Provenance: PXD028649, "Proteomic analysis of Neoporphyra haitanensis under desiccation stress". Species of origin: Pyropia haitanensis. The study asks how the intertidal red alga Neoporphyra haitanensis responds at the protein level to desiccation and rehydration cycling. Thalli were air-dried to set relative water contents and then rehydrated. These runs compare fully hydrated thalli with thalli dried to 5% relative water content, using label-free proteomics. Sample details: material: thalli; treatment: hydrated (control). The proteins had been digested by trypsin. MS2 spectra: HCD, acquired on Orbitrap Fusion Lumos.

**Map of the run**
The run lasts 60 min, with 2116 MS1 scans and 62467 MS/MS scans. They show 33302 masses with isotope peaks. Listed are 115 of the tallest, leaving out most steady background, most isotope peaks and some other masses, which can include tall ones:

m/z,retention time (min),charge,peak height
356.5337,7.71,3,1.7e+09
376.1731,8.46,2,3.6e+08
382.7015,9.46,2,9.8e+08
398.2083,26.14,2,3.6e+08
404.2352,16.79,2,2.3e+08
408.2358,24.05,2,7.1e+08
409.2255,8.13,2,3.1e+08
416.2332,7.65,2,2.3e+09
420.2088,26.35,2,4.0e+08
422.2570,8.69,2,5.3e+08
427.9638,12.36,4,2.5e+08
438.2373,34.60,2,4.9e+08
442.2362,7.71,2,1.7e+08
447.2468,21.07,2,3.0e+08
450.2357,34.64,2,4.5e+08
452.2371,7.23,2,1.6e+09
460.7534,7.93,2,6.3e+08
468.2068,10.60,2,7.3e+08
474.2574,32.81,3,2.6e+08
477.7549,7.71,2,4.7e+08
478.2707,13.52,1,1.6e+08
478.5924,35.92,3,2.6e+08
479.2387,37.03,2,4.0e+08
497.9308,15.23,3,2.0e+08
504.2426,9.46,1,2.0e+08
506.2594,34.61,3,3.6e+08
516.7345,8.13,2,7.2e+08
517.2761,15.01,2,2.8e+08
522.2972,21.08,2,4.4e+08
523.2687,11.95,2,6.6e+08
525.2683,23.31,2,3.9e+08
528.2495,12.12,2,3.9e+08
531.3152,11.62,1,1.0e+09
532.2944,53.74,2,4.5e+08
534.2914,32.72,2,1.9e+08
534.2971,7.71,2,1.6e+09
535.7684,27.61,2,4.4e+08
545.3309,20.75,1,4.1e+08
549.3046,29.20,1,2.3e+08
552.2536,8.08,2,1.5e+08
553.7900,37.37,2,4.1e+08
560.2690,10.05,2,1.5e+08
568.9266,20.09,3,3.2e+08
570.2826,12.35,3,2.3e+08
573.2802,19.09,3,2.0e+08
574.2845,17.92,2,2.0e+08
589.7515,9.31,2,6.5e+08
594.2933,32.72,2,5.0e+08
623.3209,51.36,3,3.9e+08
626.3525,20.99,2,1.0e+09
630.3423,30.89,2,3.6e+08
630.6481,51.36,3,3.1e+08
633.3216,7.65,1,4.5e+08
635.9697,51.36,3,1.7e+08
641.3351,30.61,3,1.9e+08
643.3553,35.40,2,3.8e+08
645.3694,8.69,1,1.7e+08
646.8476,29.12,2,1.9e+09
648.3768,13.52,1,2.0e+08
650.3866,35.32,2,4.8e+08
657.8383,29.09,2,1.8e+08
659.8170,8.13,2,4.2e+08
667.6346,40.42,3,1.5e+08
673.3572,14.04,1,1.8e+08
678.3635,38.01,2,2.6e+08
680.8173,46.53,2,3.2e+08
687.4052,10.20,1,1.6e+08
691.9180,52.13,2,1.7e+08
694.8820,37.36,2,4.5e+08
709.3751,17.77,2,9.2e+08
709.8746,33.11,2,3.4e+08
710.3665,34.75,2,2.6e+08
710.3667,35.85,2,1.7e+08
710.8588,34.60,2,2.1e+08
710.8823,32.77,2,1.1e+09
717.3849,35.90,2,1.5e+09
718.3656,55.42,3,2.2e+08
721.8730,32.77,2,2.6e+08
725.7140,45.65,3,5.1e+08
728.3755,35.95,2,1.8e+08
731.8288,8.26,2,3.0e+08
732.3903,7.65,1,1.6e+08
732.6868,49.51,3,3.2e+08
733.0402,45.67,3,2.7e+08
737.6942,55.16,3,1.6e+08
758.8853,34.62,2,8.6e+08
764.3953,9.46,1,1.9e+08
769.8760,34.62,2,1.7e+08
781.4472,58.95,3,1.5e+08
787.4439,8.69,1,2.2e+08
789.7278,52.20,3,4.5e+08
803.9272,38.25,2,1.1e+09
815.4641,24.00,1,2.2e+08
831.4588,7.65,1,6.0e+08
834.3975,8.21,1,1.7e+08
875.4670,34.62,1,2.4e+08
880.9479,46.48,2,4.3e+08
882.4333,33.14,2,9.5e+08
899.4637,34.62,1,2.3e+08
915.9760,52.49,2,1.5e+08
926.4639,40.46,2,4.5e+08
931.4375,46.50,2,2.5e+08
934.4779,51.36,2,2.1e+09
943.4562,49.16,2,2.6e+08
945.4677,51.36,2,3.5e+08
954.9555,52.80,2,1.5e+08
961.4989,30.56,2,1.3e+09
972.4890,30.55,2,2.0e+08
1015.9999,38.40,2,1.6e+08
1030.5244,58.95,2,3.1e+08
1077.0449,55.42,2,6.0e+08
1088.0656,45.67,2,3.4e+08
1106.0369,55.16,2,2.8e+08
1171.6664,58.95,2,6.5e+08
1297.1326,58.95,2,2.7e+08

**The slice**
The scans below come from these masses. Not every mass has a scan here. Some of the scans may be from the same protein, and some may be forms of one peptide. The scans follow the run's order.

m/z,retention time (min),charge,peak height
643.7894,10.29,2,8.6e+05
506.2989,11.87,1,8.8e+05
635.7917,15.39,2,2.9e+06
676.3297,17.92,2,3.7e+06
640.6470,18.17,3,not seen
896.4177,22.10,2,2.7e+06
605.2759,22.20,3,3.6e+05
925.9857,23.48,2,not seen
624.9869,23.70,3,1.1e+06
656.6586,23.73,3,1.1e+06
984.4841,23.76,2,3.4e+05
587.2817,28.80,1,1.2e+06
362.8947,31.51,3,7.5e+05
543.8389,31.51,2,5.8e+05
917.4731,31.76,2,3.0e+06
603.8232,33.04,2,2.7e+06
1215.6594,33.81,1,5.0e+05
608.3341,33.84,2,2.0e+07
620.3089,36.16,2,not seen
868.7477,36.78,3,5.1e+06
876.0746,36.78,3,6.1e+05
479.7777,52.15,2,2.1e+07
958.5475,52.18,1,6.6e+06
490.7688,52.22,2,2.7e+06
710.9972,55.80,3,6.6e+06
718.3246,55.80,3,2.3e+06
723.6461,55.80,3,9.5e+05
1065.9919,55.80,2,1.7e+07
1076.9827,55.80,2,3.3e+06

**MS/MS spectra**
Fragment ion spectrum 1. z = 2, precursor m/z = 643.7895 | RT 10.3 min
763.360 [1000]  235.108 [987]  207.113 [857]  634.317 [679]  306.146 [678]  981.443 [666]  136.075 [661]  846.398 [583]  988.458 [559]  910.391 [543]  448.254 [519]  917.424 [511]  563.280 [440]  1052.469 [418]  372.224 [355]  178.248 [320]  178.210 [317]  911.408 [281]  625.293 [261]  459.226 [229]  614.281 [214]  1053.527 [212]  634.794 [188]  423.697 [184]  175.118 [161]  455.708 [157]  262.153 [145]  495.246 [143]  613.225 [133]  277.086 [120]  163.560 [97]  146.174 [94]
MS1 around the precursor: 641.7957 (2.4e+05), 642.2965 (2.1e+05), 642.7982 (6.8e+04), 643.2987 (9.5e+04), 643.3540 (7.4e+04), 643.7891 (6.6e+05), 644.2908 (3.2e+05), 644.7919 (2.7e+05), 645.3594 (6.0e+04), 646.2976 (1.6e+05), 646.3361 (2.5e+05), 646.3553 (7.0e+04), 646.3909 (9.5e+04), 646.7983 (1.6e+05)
Suggested sequence: YAAAM(ox)EADSVSR - 99%
Marked peaks: 136.075 (imm. Y), 175.118 (y1), 207.113 (a2), 235.108 (b2), 262.153 (y2), 277.086 (int. M(ox)E), 306.146 (b3), 448.254 (y4), 455.708 (y8++), 563.280 (y5), 634.317 (y6), 634.794 (parent-H2O++), 763.360 (y7), 846.398 (y8-CH4SO), 910.391 (y8), 981.443 (y9), 1052.469 (y10)

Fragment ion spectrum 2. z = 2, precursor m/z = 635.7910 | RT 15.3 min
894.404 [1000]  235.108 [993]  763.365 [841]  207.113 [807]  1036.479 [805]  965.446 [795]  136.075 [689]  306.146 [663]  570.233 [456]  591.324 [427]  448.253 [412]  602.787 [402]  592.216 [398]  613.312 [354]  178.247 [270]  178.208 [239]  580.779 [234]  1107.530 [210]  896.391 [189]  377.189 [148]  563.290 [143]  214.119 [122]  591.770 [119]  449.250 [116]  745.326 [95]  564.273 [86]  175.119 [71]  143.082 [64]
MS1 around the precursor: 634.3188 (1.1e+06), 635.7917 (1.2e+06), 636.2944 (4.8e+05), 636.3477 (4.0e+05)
Relative to scan 1, the neutral mass is about 16.00 Da lighter. The peaks in common include scan 1's b2, b3, y1, y4, y5 and y7. Moved by the same mass: that scan's y8 to 894.404, y9 to 965.446, y10 to 1036.479.
Suggested sequence: YAAAMEADSVSR - 99%
Marked peaks: 136.075 (imm. Y), 143.082 (int. AA), 175.119 (y1), 207.113 (a2), 214.119 (int. AAA), 235.108 (b2), 306.146 (b3), 377.189 (b4), 448.253 (y4), 563.290 (y5), 763.365 (y7), 894.404 (y8), 965.446 (y9), 1036.479 (y10), 1107.530 (y11)

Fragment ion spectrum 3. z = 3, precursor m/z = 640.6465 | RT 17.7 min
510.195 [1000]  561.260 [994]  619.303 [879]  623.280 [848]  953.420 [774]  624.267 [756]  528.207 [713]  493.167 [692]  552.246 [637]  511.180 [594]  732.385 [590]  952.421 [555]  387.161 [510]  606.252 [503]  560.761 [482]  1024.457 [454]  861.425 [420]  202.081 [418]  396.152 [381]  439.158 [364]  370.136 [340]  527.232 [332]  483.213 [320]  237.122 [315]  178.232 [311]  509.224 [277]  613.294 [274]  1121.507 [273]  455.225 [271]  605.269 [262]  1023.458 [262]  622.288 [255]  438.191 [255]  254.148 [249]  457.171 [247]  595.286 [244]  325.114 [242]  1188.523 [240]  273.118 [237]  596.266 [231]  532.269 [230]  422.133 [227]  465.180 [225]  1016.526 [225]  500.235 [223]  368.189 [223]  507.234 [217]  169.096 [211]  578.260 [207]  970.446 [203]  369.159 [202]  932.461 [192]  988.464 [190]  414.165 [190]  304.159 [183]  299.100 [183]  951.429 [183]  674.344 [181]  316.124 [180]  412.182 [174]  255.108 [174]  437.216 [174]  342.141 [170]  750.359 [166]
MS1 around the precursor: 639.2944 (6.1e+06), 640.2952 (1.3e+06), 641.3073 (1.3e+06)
Suggested sequence: KVAAETDDGTAELSVEER - 90%
Marked peaks: 304.159 (y2), 532.269 (y4), 619.303 (y5), 732.385 (y6), 861.425 (y7), 932.461 (y8), 970.446 (b10-H2O), 988.464 (b10), 1188.523 (b12)

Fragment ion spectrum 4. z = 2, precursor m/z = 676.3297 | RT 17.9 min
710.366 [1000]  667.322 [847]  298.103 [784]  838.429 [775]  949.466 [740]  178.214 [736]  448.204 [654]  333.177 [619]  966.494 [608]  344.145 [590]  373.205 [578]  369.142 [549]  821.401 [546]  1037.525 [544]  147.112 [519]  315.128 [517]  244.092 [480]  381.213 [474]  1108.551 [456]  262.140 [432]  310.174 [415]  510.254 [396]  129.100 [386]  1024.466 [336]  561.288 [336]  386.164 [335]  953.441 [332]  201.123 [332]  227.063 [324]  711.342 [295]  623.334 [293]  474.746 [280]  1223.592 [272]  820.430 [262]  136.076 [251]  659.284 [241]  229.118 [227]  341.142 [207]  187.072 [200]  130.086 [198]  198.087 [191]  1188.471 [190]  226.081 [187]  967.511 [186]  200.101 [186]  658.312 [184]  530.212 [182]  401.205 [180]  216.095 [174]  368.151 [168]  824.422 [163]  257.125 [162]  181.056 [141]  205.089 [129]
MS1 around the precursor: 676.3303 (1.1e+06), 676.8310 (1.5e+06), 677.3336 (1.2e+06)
Suggested sequence: QDAAQQSLEAYK - 99%
Marked peaks: 129.100 (y1-H2O), 130.086 (y1-NH3), 136.076 (imm. Y), 147.112 (y1), 187.072 (int. DA), 200.101 (int. AQ), 201.123 (int. SL), 216.095 (a2), 226.081 (b2-H2O), 227.063 (b2-NH3), 244.092 (b2), 257.125 (int. QQ), 298.103 (b3-NH3), 310.174 (y2), 315.128 (b3), 368.151 (b4-H2O), 369.142 (b4-NH3), 381.213 (y3), 386.164 (b4), 474.746 (y8-H2O++), 510.254 (y4), 623.334 (y5), 667.322 (parent-H2O++), 710.366 (y6), 820.430 (y7-H2O), 821.401 (y7-NH3), 838.429 (y7), 949.466 (y8-NH3), 953.441 (b9-H2O), 966.494 (y8), 1024.466 (b10-H2O), 1037.525 (y9), 1108.551 (y10), 1223.592 (y11)

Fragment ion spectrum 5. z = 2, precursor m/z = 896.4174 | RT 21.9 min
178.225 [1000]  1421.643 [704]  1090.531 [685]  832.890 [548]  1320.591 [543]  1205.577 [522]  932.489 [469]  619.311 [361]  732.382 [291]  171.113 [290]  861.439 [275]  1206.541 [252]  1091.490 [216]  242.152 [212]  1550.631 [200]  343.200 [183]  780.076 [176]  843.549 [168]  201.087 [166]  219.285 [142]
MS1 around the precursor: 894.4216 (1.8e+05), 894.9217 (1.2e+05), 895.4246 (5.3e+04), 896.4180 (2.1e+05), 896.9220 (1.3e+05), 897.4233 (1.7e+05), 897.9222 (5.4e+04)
Relative to scan 3, this peptide measures about 128.10 Da lighter. Recurring here: that scan's y5, y6 and y7.
Suggested sequence: VAAETDDGTAELSVEER - 99%
Marked peaks: 171.113 (b2), 201.087 (int. AE), 242.152 (b3), 619.311 (y5), 732.382 (y6), 861.439 (y7), 1090.531 (y10), 1205.577 (y11), 1320.591 (y12), 1421.643 (y13)

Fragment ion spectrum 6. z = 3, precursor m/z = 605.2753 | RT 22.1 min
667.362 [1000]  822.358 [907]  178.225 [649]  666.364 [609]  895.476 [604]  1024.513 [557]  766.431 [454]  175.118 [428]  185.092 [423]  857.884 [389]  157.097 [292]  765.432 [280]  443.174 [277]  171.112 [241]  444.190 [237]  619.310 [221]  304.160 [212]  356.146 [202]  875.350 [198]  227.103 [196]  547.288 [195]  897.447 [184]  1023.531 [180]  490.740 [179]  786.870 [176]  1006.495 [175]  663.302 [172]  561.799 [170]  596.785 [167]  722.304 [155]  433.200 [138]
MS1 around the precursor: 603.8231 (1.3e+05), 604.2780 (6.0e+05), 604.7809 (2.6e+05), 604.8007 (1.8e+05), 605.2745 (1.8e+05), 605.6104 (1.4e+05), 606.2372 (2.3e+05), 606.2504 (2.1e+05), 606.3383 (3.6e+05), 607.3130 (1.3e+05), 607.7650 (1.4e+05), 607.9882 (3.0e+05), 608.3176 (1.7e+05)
Suggested sequence: VAAETDDGTAELSVEER plus a sodium ion in place of a proton (+21.982 Da), site not determined - 40%
Marked peaks: 171.112 (b2), 175.118 (y1), 304.160 (y2), 433.200 (y3), 619.310 (y5), 722.304 (y13++), 822.358 (y15++), 857.884 (y16++)

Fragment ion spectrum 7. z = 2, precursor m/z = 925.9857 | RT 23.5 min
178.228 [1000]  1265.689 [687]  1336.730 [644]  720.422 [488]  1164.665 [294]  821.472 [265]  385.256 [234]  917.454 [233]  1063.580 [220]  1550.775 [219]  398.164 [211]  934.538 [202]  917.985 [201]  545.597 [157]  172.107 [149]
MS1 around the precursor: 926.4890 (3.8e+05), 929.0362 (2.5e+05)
Suggested sequence: QATDVATTELTPTHPIR - 90%
Marked peaks: 172.107 (a2), 385.256 (y3), 398.164 (b4-H2O), 720.422 (y6), 821.472 (y7), 917.454 (parent-NH3++), 934.538 (y8), 1063.580 (y9), 1265.689 (y11), 1336.730 (y12)

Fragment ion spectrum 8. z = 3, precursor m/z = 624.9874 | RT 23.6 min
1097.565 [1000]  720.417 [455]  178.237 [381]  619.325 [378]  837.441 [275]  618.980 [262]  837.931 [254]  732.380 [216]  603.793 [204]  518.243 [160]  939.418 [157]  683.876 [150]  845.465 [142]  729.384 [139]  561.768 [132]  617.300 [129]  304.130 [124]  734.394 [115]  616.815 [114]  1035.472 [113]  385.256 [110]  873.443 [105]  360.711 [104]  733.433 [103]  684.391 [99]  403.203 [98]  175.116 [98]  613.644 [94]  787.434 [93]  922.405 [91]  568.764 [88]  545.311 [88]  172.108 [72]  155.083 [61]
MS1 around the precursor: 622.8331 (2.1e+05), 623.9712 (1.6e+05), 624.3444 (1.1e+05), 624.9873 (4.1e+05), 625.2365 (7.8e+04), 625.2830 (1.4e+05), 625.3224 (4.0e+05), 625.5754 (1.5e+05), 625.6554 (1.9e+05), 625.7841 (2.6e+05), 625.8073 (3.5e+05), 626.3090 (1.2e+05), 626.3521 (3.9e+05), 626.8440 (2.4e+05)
Suggested sequence: QATDVATTELTPTHPIR + a sodium ion in place of a proton (+21.982 Da) (site open) - 40%
Marked peaks: 172.108 (a2), 175.116 (y1), 360.711 (y6++), 385.256 (y3), 618.980 (parent-H2O+++), 720.417 (y6), 729.384 (y13++), 837.441 (y15++), 939.418 (b9), 1035.472 (b10-NH3)

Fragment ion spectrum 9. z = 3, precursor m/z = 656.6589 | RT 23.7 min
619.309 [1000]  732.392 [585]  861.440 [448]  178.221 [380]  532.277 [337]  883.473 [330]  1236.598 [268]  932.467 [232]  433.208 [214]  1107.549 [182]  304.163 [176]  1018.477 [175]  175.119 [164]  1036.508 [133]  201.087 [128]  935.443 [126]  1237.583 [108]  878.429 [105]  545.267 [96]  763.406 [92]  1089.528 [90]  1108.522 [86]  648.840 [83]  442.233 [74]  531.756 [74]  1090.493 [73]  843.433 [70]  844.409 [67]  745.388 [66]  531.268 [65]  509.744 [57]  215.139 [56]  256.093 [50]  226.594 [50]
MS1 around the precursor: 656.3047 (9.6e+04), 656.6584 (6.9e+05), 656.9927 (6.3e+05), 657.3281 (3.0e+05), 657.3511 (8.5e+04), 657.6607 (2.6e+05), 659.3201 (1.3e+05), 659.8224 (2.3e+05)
Suggested sequence: KVAAETYDGTAELSVEER - 99%
Marked peaks: 175.119 (y1), 201.087 (int. AE), 304.163 (y2), 433.208 (y3), 509.744 (b10-H2O++), 532.277 (y4), 545.267 (b11-H2O++), 619.309 (y5), 732.392 (y6), 745.388 (b7-H2O), 763.406 (b7), 843.433 (y7-H2O), 844.409 (y7-NH3), 861.440 (y7), 878.429 (b8), 932.467 (y8), 935.443 (b9), 1018.477 (b10-H2O), 1036.508 (b10), 1089.528 (b11-H2O), 1090.493 (b11-NH3), 1107.549 (b11), 1236.598 (b12)

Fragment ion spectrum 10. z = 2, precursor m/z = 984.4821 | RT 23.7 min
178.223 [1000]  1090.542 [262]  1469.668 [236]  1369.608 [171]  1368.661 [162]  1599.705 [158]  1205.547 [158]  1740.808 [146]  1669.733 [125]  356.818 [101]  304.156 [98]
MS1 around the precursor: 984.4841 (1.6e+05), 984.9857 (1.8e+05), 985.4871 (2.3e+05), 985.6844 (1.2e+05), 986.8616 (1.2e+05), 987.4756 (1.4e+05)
Suggested sequence: KVAAETYDGTAELSVEER - 90%
Marked peaks: 304.156 (y2), 1090.542 (y10), 1205.547 (y11), 1469.668 (y13), 1669.733 (y15), 1740.808 (y16)

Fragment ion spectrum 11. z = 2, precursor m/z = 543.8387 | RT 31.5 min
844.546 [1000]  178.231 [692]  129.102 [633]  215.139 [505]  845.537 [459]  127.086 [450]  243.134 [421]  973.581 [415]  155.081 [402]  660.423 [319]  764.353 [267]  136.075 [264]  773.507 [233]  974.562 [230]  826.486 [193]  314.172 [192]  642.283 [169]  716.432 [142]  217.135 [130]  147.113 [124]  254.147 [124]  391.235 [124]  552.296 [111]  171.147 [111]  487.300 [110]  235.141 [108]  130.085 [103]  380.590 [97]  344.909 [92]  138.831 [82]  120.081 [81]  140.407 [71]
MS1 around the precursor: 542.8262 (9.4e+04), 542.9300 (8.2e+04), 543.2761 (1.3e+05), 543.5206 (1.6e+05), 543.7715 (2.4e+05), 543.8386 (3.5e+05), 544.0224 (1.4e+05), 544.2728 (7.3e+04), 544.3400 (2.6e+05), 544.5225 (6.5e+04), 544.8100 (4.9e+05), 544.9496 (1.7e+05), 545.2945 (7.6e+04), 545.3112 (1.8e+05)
Suggested sequence: IEAIIRPFK - 99%
Marked peaks: 120.081 (imm. F), 129.102 (y1-H2O), 130.085 (y1-NH3), 147.113 (y1), 215.139 (a2), 243.134 (b2), 314.172 (b3), 391.235 (y3), 487.300 (y8++), 660.423 (y5), 773.507 (y6), 844.546 (y7), 973.581 (y8)

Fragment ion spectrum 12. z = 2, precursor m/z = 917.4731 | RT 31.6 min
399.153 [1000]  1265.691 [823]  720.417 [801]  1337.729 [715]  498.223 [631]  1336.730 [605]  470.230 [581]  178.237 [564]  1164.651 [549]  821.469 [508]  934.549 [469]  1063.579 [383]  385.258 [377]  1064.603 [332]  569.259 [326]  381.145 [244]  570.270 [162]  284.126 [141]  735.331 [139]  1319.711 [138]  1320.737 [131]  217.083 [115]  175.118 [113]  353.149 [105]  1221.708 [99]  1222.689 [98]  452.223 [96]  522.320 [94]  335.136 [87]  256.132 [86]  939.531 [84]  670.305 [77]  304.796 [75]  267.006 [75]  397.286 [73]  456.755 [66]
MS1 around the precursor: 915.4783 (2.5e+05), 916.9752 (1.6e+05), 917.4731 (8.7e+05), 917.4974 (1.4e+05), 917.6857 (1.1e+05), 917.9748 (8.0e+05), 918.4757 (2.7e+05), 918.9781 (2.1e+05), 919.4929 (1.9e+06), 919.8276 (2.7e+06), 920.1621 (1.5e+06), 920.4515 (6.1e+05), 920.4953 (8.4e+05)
Compared with scan 7, the neutral mass is about 17.03 Da lighter. Shared peaks include that scan's y3, y6, y7, y8, y11 and y12.
Suggested sequence: (pyro)-QATDVATTELTPTHPIR - 99%
Marked peaks: 175.118 (y1), 217.083 (int. TD), 256.132 (a3), 284.126 (b3), 381.145 (b4-H2O), 385.258 (y3), 399.153 (b4), 470.230 (a5), 498.223 (b5), 522.320 (y4), 569.259 (b6), 670.305 (b7), 720.417 (y6), 821.469 (y7), 934.549 (y8), 1164.651 (y10), 1265.691 (y11), 1319.711 (y12-NH3), 1336.730 (y12), 1337.729 (y12 M+1)

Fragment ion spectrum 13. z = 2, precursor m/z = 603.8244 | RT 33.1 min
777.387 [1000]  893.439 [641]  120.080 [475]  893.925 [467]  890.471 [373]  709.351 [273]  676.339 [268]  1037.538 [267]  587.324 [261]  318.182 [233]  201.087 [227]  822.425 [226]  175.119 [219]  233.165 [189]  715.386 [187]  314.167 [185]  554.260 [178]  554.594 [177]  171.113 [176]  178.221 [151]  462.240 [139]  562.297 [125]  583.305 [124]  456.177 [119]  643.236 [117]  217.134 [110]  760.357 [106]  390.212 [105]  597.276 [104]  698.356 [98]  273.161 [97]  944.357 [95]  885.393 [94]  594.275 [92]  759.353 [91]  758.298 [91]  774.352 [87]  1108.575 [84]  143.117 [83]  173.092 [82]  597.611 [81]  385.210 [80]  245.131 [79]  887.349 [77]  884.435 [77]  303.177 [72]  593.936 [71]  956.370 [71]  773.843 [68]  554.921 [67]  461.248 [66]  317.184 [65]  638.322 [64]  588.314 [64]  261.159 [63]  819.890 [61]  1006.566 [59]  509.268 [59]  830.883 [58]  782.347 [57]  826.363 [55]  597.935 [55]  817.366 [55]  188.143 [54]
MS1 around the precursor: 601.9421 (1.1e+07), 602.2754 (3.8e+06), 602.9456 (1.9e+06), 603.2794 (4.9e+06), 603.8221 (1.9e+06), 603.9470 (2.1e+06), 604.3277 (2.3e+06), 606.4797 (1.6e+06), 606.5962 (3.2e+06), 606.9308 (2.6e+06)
Suggested sequence: AELAIAESQFK - 99%
Marked peaks: 120.080 (imm. F), 173.092 (a2), 201.087 (b2), 314.167 (b3), 385.210 (b4), 509.268 (y4), 638.322 (y5), 709.351 (y6), 822.425 (y7), 1006.566 (y9)

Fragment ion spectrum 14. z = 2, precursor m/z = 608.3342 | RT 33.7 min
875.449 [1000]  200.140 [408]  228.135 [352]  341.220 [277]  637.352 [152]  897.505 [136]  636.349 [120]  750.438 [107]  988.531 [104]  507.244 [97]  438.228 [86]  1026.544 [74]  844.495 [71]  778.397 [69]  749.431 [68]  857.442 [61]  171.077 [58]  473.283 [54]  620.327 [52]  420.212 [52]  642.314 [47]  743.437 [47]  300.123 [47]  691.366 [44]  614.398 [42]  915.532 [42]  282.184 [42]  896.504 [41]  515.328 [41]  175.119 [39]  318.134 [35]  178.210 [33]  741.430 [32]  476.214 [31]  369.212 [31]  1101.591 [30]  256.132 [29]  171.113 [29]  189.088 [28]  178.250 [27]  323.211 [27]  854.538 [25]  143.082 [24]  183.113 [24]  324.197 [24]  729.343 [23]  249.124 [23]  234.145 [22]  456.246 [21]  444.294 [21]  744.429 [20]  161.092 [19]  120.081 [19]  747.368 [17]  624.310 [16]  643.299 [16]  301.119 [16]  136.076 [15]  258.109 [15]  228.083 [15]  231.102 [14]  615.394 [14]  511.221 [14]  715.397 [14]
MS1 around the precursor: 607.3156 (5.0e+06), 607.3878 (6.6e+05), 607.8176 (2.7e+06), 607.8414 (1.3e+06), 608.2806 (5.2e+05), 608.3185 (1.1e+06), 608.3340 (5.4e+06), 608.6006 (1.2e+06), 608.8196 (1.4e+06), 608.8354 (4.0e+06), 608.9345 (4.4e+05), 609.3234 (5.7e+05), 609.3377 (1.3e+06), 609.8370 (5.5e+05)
Suggested sequence: NLIPSALSGESK - 99%
Marked peaks: 200.140 (a2), 228.135 (b2), 234.145 (y2), 256.132 (int. PSA), 323.211 (b3-H2O), 341.220 (b3), 369.212 (int. IPSA), 420.212 (y4), 438.228 (y9++), 456.246 (int. PSALS), 507.244 (y5), 620.327 (y6), 691.366 (y7), 778.397 (y8), 857.442 (y9-H2O), 875.449 (y9), 988.531 (y10)

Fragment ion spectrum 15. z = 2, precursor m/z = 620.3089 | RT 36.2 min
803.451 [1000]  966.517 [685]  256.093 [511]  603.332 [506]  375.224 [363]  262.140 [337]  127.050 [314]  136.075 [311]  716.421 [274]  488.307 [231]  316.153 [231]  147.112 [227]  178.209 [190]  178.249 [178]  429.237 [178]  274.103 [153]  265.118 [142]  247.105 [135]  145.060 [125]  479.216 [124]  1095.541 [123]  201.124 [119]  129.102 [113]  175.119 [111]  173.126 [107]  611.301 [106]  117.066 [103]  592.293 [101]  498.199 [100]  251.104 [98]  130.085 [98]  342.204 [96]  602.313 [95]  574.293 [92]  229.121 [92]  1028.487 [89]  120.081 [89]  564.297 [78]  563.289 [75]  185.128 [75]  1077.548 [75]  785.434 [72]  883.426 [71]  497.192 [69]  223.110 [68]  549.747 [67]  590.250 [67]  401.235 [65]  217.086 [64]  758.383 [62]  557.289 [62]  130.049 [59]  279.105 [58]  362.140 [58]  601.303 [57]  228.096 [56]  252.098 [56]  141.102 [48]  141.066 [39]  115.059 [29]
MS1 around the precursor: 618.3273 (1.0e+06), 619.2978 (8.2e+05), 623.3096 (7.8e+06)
Suggested sequence: GSEYSIDIIDK - 99%
Marked peaks: 117.066 (a2), 127.050 (b2-H2O), 129.102 (y1-H2O), 130.085 (y1-NH3), 136.075 (imm. Y), 145.060 (b2), 147.112 (y1), 173.126 (int. SI-CO), 201.124 (int. SI), 223.110 (int. YS-CO), 251.104 (int. YS), 256.093 (b3-H2O), 262.140 (y2), 274.103 (b3), 316.153 (int. SID), 342.204 (int. IDI), 375.224 (y3), 429.237 (int. SIDI), 479.216 (int. YSID), 488.307 (y4), 603.332 (y5), 611.301 (parent-H2O++), 716.421 (y6), 785.434 (y7-H2O), 803.451 (y7), 966.517 (y8), 1077.548 (y9-H2O), 1095.541 (y9)

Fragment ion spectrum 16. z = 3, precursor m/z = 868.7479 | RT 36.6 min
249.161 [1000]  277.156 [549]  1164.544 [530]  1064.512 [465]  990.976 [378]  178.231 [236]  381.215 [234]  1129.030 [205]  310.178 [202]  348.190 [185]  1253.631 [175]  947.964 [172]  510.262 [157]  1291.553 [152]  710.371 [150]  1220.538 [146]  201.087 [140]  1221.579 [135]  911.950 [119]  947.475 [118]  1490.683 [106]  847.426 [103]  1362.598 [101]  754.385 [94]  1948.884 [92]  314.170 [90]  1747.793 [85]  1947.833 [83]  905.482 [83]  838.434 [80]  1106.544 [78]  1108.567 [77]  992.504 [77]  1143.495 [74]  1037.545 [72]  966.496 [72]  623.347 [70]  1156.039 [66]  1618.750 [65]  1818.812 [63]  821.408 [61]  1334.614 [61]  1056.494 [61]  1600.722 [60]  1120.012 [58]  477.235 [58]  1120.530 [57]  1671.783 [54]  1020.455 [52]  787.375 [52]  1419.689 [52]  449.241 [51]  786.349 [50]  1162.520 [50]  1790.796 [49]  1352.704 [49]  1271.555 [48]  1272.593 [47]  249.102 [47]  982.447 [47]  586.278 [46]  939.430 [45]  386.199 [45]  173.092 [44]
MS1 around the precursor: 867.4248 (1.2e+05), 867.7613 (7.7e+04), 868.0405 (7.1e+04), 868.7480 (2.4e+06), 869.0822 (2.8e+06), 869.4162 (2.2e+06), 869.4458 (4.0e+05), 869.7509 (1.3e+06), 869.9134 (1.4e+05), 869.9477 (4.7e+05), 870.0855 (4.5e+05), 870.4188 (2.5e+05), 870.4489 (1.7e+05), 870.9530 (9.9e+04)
Compared with scan 4, the neutral mass is about 1252.58 Da heavier. Shared peaks include that scan's y3, y4, y5, y6, y7, y8, y9 and y10.
Suggested sequence: YLAEFSAEADRQDAAQQSLEAYK - 99%
Marked peaks: 173.092 (int. AE-CO), 201.087 (int. AE), 249.161 (a2), 277.156 (b2), 310.178 (y2), 348.190 (b3), 381.215 (y3), 449.241 (a4), 477.235 (b4), 510.262 (y4), 623.347 (y5), 710.371 (y6), 754.385 (y13++), 821.408 (y7-NH3), 838.434 (y7), 847.426 (y15++), 911.950 (y16++), 939.430 (b17-NH3++), 947.475 (y17++), 966.496 (y8), 982.447 (b9), 990.976 (y18++), 1037.545 (y9), 1064.512 (y19++), 1108.567 (y10), 1120.012 (y20-H2O++), 1120.530 (y20-NH3++), 1129.030 (y20++), 1156.039 (y21-NH3++), 1164.544 (y21++), 1220.538 (b22-H2O++), 1334.614 (y12-NH3)

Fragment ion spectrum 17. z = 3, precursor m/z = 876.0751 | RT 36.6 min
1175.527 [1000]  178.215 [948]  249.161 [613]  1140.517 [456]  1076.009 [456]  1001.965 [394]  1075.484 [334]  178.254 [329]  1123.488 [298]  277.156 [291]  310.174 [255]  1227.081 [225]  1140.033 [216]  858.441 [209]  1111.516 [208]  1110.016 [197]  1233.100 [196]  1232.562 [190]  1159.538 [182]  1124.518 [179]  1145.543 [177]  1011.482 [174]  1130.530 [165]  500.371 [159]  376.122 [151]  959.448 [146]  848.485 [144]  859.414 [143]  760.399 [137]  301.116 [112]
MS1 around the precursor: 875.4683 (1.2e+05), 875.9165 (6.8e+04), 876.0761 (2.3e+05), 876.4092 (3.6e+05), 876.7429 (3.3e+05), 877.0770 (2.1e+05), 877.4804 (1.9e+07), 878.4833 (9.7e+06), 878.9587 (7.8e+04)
Suggested sequence: YLAEFSAEADRQDAAQQSLEAYK with a sodium ion in place of a proton (+21.982 Da); the site is not settled - 40%
Marked peaks: 249.161 (a2), 277.156 (b2), 310.174 (y2), 1001.965 (y18++), 1075.484 (y19++), 1123.488 (b20++), 1130.530 (y10), 1140.033 (y20++), 1175.527 (y21++)

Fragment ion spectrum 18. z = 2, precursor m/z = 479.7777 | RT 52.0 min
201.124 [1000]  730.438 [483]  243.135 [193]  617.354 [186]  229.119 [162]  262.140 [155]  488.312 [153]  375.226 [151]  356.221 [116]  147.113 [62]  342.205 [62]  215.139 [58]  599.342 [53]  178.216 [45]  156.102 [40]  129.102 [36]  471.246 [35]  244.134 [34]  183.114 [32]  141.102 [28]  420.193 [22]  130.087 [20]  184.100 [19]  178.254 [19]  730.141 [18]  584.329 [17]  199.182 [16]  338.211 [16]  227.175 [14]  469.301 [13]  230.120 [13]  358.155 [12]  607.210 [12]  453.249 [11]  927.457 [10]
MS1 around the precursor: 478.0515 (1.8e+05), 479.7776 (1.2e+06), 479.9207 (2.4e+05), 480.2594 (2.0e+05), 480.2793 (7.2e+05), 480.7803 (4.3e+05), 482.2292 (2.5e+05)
Suggested sequence: DILEILDK - 99%
Marked peaks: 129.102 (y1-H2O), 130.087 (y1-NH3), 147.113 (y1), 199.182 (int. IL-CO), 201.124 (a2), 215.139 (int. LE-CO), 227.175 (int. IL), 229.119 (b2), 243.135 (int. LE), 244.134 (y2-H2O), 262.140 (y2), 338.211 (int. ILE-H2O), 342.205 (b3), 356.221 (int. ILE), 375.226 (y3), 469.301 (int. ILEI), 471.246 (b4), 488.312 (y4), 584.329 (b5), 599.342 (y5-H2O), 617.354 (y5), 730.438 (y6)

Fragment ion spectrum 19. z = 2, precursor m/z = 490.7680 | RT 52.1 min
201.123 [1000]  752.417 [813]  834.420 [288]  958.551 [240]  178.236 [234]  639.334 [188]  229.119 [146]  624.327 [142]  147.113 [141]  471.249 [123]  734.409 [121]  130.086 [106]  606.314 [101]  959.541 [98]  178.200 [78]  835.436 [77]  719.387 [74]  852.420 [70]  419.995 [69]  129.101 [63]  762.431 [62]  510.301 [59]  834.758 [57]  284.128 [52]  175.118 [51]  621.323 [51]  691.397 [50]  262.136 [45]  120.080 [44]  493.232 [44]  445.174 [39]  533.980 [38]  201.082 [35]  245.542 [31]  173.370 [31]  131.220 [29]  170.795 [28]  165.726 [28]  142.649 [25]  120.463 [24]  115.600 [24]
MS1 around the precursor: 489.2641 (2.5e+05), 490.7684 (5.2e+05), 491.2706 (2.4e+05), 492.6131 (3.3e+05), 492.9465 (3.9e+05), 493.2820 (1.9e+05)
Relative to scan 18, the neutral mass is about 21.98 Da heavier. Recurring here: scan 18's b2, y1 and y2. Moved by the same mass: scan 18's b4 to 493.232, b5 to 606.314, y5 to 639.334, y6 to 752.417.
Suggested sequence: DILEILDK with a sodium ion in place of a proton (+21.982 Da) (unlocalised) - 90%
Marked peaks: 129.101 (y1-H2O), 130.086 (y1-NH3), 147.113 (y1), 201.123 (a2), 229.119 (b2), 262.136 (y2), 493.232 (b4), 606.314 (b5), 621.323 (y5-H2O), 639.334 (y5), 691.397 (a6), 719.387 (b6), 734.409 (y6-H2O), 752.417 (y6), 834.420 (b7)

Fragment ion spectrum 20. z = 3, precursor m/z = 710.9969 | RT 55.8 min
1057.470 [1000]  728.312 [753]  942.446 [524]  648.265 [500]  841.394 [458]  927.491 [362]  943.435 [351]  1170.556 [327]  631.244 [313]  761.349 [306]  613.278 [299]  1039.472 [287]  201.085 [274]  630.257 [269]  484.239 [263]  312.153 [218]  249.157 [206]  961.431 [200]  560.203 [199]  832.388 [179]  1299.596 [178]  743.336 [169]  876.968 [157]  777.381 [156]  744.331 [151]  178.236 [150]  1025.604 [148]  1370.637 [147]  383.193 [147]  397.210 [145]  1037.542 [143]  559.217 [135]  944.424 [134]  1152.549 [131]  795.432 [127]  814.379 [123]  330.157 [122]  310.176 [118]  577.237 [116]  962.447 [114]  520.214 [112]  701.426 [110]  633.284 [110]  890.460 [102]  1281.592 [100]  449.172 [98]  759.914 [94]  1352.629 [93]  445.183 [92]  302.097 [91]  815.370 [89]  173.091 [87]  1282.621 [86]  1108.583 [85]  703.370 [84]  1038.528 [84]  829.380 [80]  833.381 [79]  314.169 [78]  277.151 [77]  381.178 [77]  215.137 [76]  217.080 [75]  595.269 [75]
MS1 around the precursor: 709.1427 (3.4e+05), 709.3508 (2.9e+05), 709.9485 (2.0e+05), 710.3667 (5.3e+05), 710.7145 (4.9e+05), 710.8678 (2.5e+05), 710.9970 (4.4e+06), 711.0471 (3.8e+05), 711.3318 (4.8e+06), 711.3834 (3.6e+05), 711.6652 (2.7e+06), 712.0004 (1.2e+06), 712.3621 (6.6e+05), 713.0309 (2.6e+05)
Suggested sequence: QAFDDAIAELDTLDESSYK - 99%
Marked peaks: 217.080 (int. DT), 302.097 (int. DDA), 310.176 (y2), 397.210 (y3), 449.172 (int. AFDD), 484.239 (y4), 559.217 (b5-H2O), 560.203 (b5-NH3), 595.269 (y5-H2O), 613.278 (y5), 630.257 (b6-H2O), 631.244 (b6-NH3), 648.265 (b6), 728.312 (y6), 743.336 (b7-H2O), 744.331 (b7-NH3), 761.349 (b7), 814.379 (b8-H2O), 815.370 (b8-NH3), 832.388 (b8), 841.394 (y7), 942.446 (y8), 961.431 (b9), 1039.472 (y9-H2O), 1057.470 (y9), 1152.549 (y10-H2O), 1170.556 (y10), 1281.592 (y11-H2O), 1299.596 (y11), 1352.629 (y12-H2O), 1370.637 (y12)

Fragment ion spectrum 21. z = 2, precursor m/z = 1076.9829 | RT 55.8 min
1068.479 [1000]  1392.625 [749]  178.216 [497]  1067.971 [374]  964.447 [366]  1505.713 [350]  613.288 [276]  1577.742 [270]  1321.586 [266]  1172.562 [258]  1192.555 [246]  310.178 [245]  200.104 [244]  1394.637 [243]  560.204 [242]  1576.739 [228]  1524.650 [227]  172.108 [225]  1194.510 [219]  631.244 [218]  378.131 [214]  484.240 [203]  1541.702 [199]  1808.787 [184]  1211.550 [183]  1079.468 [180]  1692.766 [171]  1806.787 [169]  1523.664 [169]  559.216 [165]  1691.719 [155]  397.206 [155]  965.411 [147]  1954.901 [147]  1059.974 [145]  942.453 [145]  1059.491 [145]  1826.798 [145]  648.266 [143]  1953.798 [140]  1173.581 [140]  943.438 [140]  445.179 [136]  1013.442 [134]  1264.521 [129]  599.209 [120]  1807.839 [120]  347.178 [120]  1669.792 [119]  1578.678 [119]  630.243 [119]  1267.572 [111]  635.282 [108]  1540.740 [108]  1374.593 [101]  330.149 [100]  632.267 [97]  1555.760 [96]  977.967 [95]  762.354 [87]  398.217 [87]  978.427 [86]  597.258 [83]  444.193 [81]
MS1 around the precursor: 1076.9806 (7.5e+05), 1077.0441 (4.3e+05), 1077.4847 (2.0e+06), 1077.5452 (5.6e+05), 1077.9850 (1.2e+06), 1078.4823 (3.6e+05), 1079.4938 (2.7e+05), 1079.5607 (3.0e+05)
Relative to scan 20, the neutral mass is about 21.98 Da heavier. Recurring here: scan 20's b6, y2, y3, y4, y5 and y8. Shifted by that mass: scan 20's y9 to 1079.468, y10 to 1192.555, y11 to 1321.586, y12 to 1392.625.
Suggested sequence: QAFDDAIAELDTLDESSYK with a sodium ion in place of a proton (+21.982 Da) (unlocalised) - 90%
Marked peaks: 172.108 (a2), 200.104 (b2), 310.178 (y2), 330.149 (b3-NH3), 347.178 (b3), 378.131 (int. FDD), 397.206 (y3), 444.193 (b4-H2O), 445.179 (b4-NH3), 484.240 (y4), 559.216 (b5-H2O), 560.204 (b5-NH3), 613.288 (y5), 630.243 (b6-H2O), 631.244 (b6-NH3), 648.266 (b6), 942.453 (y8), 943.438 (b9-H2O), 1067.971 (parent-H2O++), 1068.479 (parent-NH3++), 1079.468 (y9), 1192.555 (y10), 1194.510 (b11-NH3), 1211.550 (b11), 1321.586 (y11), 1374.593 (y12-H2O), 1392.625 (y12), 1505.713 (y13), 1523.664 (b14-NH3), 1576.739 (y14), 1577.742 (y14 M+1), 1806.787 (y16), 1826.798 (b17-NH3)

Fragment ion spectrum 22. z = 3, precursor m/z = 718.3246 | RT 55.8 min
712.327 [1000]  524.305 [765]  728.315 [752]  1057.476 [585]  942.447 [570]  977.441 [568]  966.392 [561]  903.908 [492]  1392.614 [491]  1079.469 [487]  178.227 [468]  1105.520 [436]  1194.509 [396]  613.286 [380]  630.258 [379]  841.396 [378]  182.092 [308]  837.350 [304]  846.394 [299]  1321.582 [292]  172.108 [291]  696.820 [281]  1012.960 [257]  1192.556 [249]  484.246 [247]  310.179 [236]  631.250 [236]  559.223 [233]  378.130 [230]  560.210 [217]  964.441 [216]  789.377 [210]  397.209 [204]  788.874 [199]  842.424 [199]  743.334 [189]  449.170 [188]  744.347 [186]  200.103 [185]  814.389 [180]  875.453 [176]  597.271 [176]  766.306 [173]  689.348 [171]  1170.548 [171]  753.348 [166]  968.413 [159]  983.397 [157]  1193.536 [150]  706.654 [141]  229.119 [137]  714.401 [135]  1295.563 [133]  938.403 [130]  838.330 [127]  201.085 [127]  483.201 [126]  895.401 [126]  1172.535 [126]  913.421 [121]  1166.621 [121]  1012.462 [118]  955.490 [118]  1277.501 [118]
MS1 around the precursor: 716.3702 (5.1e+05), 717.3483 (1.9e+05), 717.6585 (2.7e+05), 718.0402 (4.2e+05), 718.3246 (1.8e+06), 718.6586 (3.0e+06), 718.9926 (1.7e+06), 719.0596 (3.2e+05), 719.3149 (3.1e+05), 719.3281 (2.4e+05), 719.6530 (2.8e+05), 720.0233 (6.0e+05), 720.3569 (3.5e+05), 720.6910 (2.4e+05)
Same neutral mass as scan 21, at another charge and at about the same time. A modification may sit on another residue here, which would move the fragments between the two sites. Shared peaks include scan 21's b2, y2, y3, y4, y5, y8, y11 and y12.
Suggested sequence: QAFDDAIAELDTLDESSYK plus a sodium ion in place of a proton (+21.982 Da), site not determined - 90%
Marked peaks: 172.108 (a2), 182.092 (b2-H2O), 200.103 (b2), 229.119 (int. LD), 310.179 (y2), 378.130 (int. FDD), 397.209 (y3), 449.170 (int. AFDD), 484.246 (y4), 559.223 (b5-H2O), 560.210 (b5-NH3), 613.286 (y5), 630.258 (b6-H2O), 631.250 (b6-NH3), 696.820 (y12++), 712.327 (parent-H2O+++), 728.315 (y6), 743.334 (b7-H2O), 744.347 (y13-H2O++), 753.348 (y13++), 788.874 (y14++), 789.377 (y14++ M+1), 814.389 (b8-H2O), 841.396 (y7), 846.394 (y15++), 895.401 (y16-NH3++), 903.908 (y16++), 942.447 (y8), 966.392 (b9-NH3), 968.413 (y17-H2O++), 977.441 (y17++), 983.397 (b9), 1012.960 (y18++), 1057.476 (y9), 1079.469 (b10-NH3), 1170.548 (y10), 1193.536 (b11-H2O), 1194.509 (b11-NH3), 1295.563 (b12-NH3), 1321.582 (y11), 1392.614 (y12)

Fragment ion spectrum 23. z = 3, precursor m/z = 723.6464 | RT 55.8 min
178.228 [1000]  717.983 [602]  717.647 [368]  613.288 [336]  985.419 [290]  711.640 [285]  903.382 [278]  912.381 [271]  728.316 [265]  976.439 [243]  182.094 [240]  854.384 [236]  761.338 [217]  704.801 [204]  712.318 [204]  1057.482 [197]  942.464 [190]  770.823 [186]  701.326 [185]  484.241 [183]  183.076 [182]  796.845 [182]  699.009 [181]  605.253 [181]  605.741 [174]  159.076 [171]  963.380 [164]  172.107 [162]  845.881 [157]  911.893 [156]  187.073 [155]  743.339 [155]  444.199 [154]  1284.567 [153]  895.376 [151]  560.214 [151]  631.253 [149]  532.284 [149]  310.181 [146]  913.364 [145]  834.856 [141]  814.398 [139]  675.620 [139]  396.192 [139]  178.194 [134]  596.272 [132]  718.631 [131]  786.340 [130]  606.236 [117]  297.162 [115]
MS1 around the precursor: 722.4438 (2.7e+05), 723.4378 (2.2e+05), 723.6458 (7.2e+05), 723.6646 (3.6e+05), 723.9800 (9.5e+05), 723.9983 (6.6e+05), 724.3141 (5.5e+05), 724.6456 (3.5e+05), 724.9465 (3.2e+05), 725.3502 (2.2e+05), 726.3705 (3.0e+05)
Compared with scan 20, this peptide measures about 37.95 Da heavier. The peaks in common include scan 20's b7, y2, y4, y5, y6, y8 and y9.
Suggested sequence: QAFDDAIAELDTLDESSYK with a calcium ion in place of two protons (+37.947 Da); the site is not settled - 90%
Marked peaks: 172.107 (a2), 182.094 (b2-H2O), 183.076 (b2-NH3), 310.181 (y2), 444.199 (b4-H2O), 484.241 (y4), 560.214 (b5-NH3), 596.272 (y5-NH3), 613.288 (y5), 631.253 (b6-NH3), 704.801 (y12++), 717.647 (parent-H2O+++), 717.983 (parent-NH3+++), 728.316 (y6), 743.339 (b7-H2O), 761.338 (b7), 796.845 (y14++), 854.384 (y15++), 903.382 (y16-NH3++), 911.893 (y16++), 942.464 (y8), 985.419 (y17++), 1057.482 (y9)

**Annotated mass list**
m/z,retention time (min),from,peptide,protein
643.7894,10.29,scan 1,YAAAM(ox)EADSVSR,Uncharacterized protein (A0ACC3BWU8)
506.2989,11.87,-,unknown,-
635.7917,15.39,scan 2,YAAAMEADSVSR,Uncharacterized protein (A0ACC3BWU8)
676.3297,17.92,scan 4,QDAAQQSLEAYK,a variant or close relative of Uncharacterized protein (A0ACC3BJH8)
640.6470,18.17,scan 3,KVAAETDDGTAELSVEER,Uncharacterized protein (A0ACC3BJH8)
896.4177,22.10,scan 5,VAAETDDGTAELSVEER,Uncharacterized protein (A0ACC3BJH8)
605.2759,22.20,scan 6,"VAAETDDGTAELSVEER and a sodium ion in place of a proton (+21.982 Da), position not fixed by the fragments (only a guess)","Uncharacterized protein (A0ACC3BJH8), if the peptide is right"
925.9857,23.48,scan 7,QATDVATTELTPTHPIR,Uncharacterized protein (A0ACC3BJH8)
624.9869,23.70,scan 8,"QATDVATTELTPTHPIR, carrying a sodium ion in place of a proton (+21.982 Da) at an undetermined site (only a guess)","Uncharacterized protein (A0ACC3BJH8), if the peptide is right"
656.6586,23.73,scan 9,KVAAETYDGTAELSVEER,a variant or close relative of Uncharacterized protein (A0ACC3BJH8)
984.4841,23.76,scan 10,KVAAETYDGTAELSVEER,a variant or close relative of Uncharacterized protein (A0ACC3BJH8)
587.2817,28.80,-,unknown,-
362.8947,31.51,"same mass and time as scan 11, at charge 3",IEAIIRPFK,glnB
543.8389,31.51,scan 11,IEAIIRPFK,glnB
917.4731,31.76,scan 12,(pyro)-QATDVATTELTPTHPIR,Uncharacterized protein (A0ACC3BJH8)
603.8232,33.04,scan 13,AELAIAESQFK,Uncharacterized protein (A0ACC3BWU8)
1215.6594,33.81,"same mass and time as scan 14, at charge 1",NLIPSALSGESK,Uncharacterized protein (A0ACC3BJH8)
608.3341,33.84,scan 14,NLIPSALSGESK,Uncharacterized protein (A0ACC3BJH8)
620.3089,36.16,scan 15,GSEYSIDIIDK,glnB
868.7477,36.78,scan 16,YLAEFSAEADRQDAAQQSLEAYK,a variant or close relative of Uncharacterized protein (A0ACC3BJH8)
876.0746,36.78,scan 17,"YLAEFSAEADRQDAAQQSLEAYK and a sodium ion in place of a proton (+21.982 Da), position not fixed by the fragments (only a guess)","a variant or close relative of Uncharacterized protein (A0ACC3BJH8), if the peptide is right"
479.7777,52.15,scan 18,DILEILDK,Uncharacterized protein (A0ACC3BJH8)
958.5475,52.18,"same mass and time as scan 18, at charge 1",DILEILDK,Uncharacterized protein (A0ACC3BJH8)
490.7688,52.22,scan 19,DILEILDK + a sodium ion in place of a proton (+21.982 Da) (site open),Uncharacterized protein (A0ACC3BJH8)
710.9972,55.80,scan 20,QAFDDAIAELDTLDESSYK,Uncharacterized protein (A0ACC3BJH8)
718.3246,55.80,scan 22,"QAFDDAIAELDTLDESSYK, carrying a sodium ion in place of a proton (+21.982 Da) at an undetermined site",Uncharacterized protein (A0ACC3BJH8)
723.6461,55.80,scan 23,QAFDDAIAELDTLDESSYK with a calcium ion in place of two protons (+37.947 Da) (unlocalised),Uncharacterized protein (A0ACC3BJH8)
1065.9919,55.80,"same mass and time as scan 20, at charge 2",QAFDDAIAELDTLDESSYK,Uncharacterized protein (A0ACC3BJH8)
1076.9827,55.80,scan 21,"QAFDDAIAELDTLDESSYK, carrying a sodium ion in place of a proton (+21.982 Da) at an undetermined site",Uncharacterized protein (A0ACC3BJH8)

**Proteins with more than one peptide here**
- Scans 1, 2 and 13: 2 peptides of Uncharacterized protein (I4F81_004754, A0ACC3BWU8, Pyropia yezoensis). These scans cover residues 331-341 and 606-617 of its 723 residues.
- Scans 3, 4, 5, 7, 9, 10, 12, 14, 16, 18, 19, 20, 21, 22 and 23: 9 peptides of Uncharacterized protein (I4F81_000676, A0ACC3BJH8, Pyropia yezoensis) or of its close relatives. Scans 6, 8 and 17 may belong here too.
- Scans 11 and 15: 2 peptides of Nitrogen regulatory protein PII (glnB, M9PRR2, Pyropia haitanensis). These scans cover residues 4-12 and 48-58 of its 112 residues.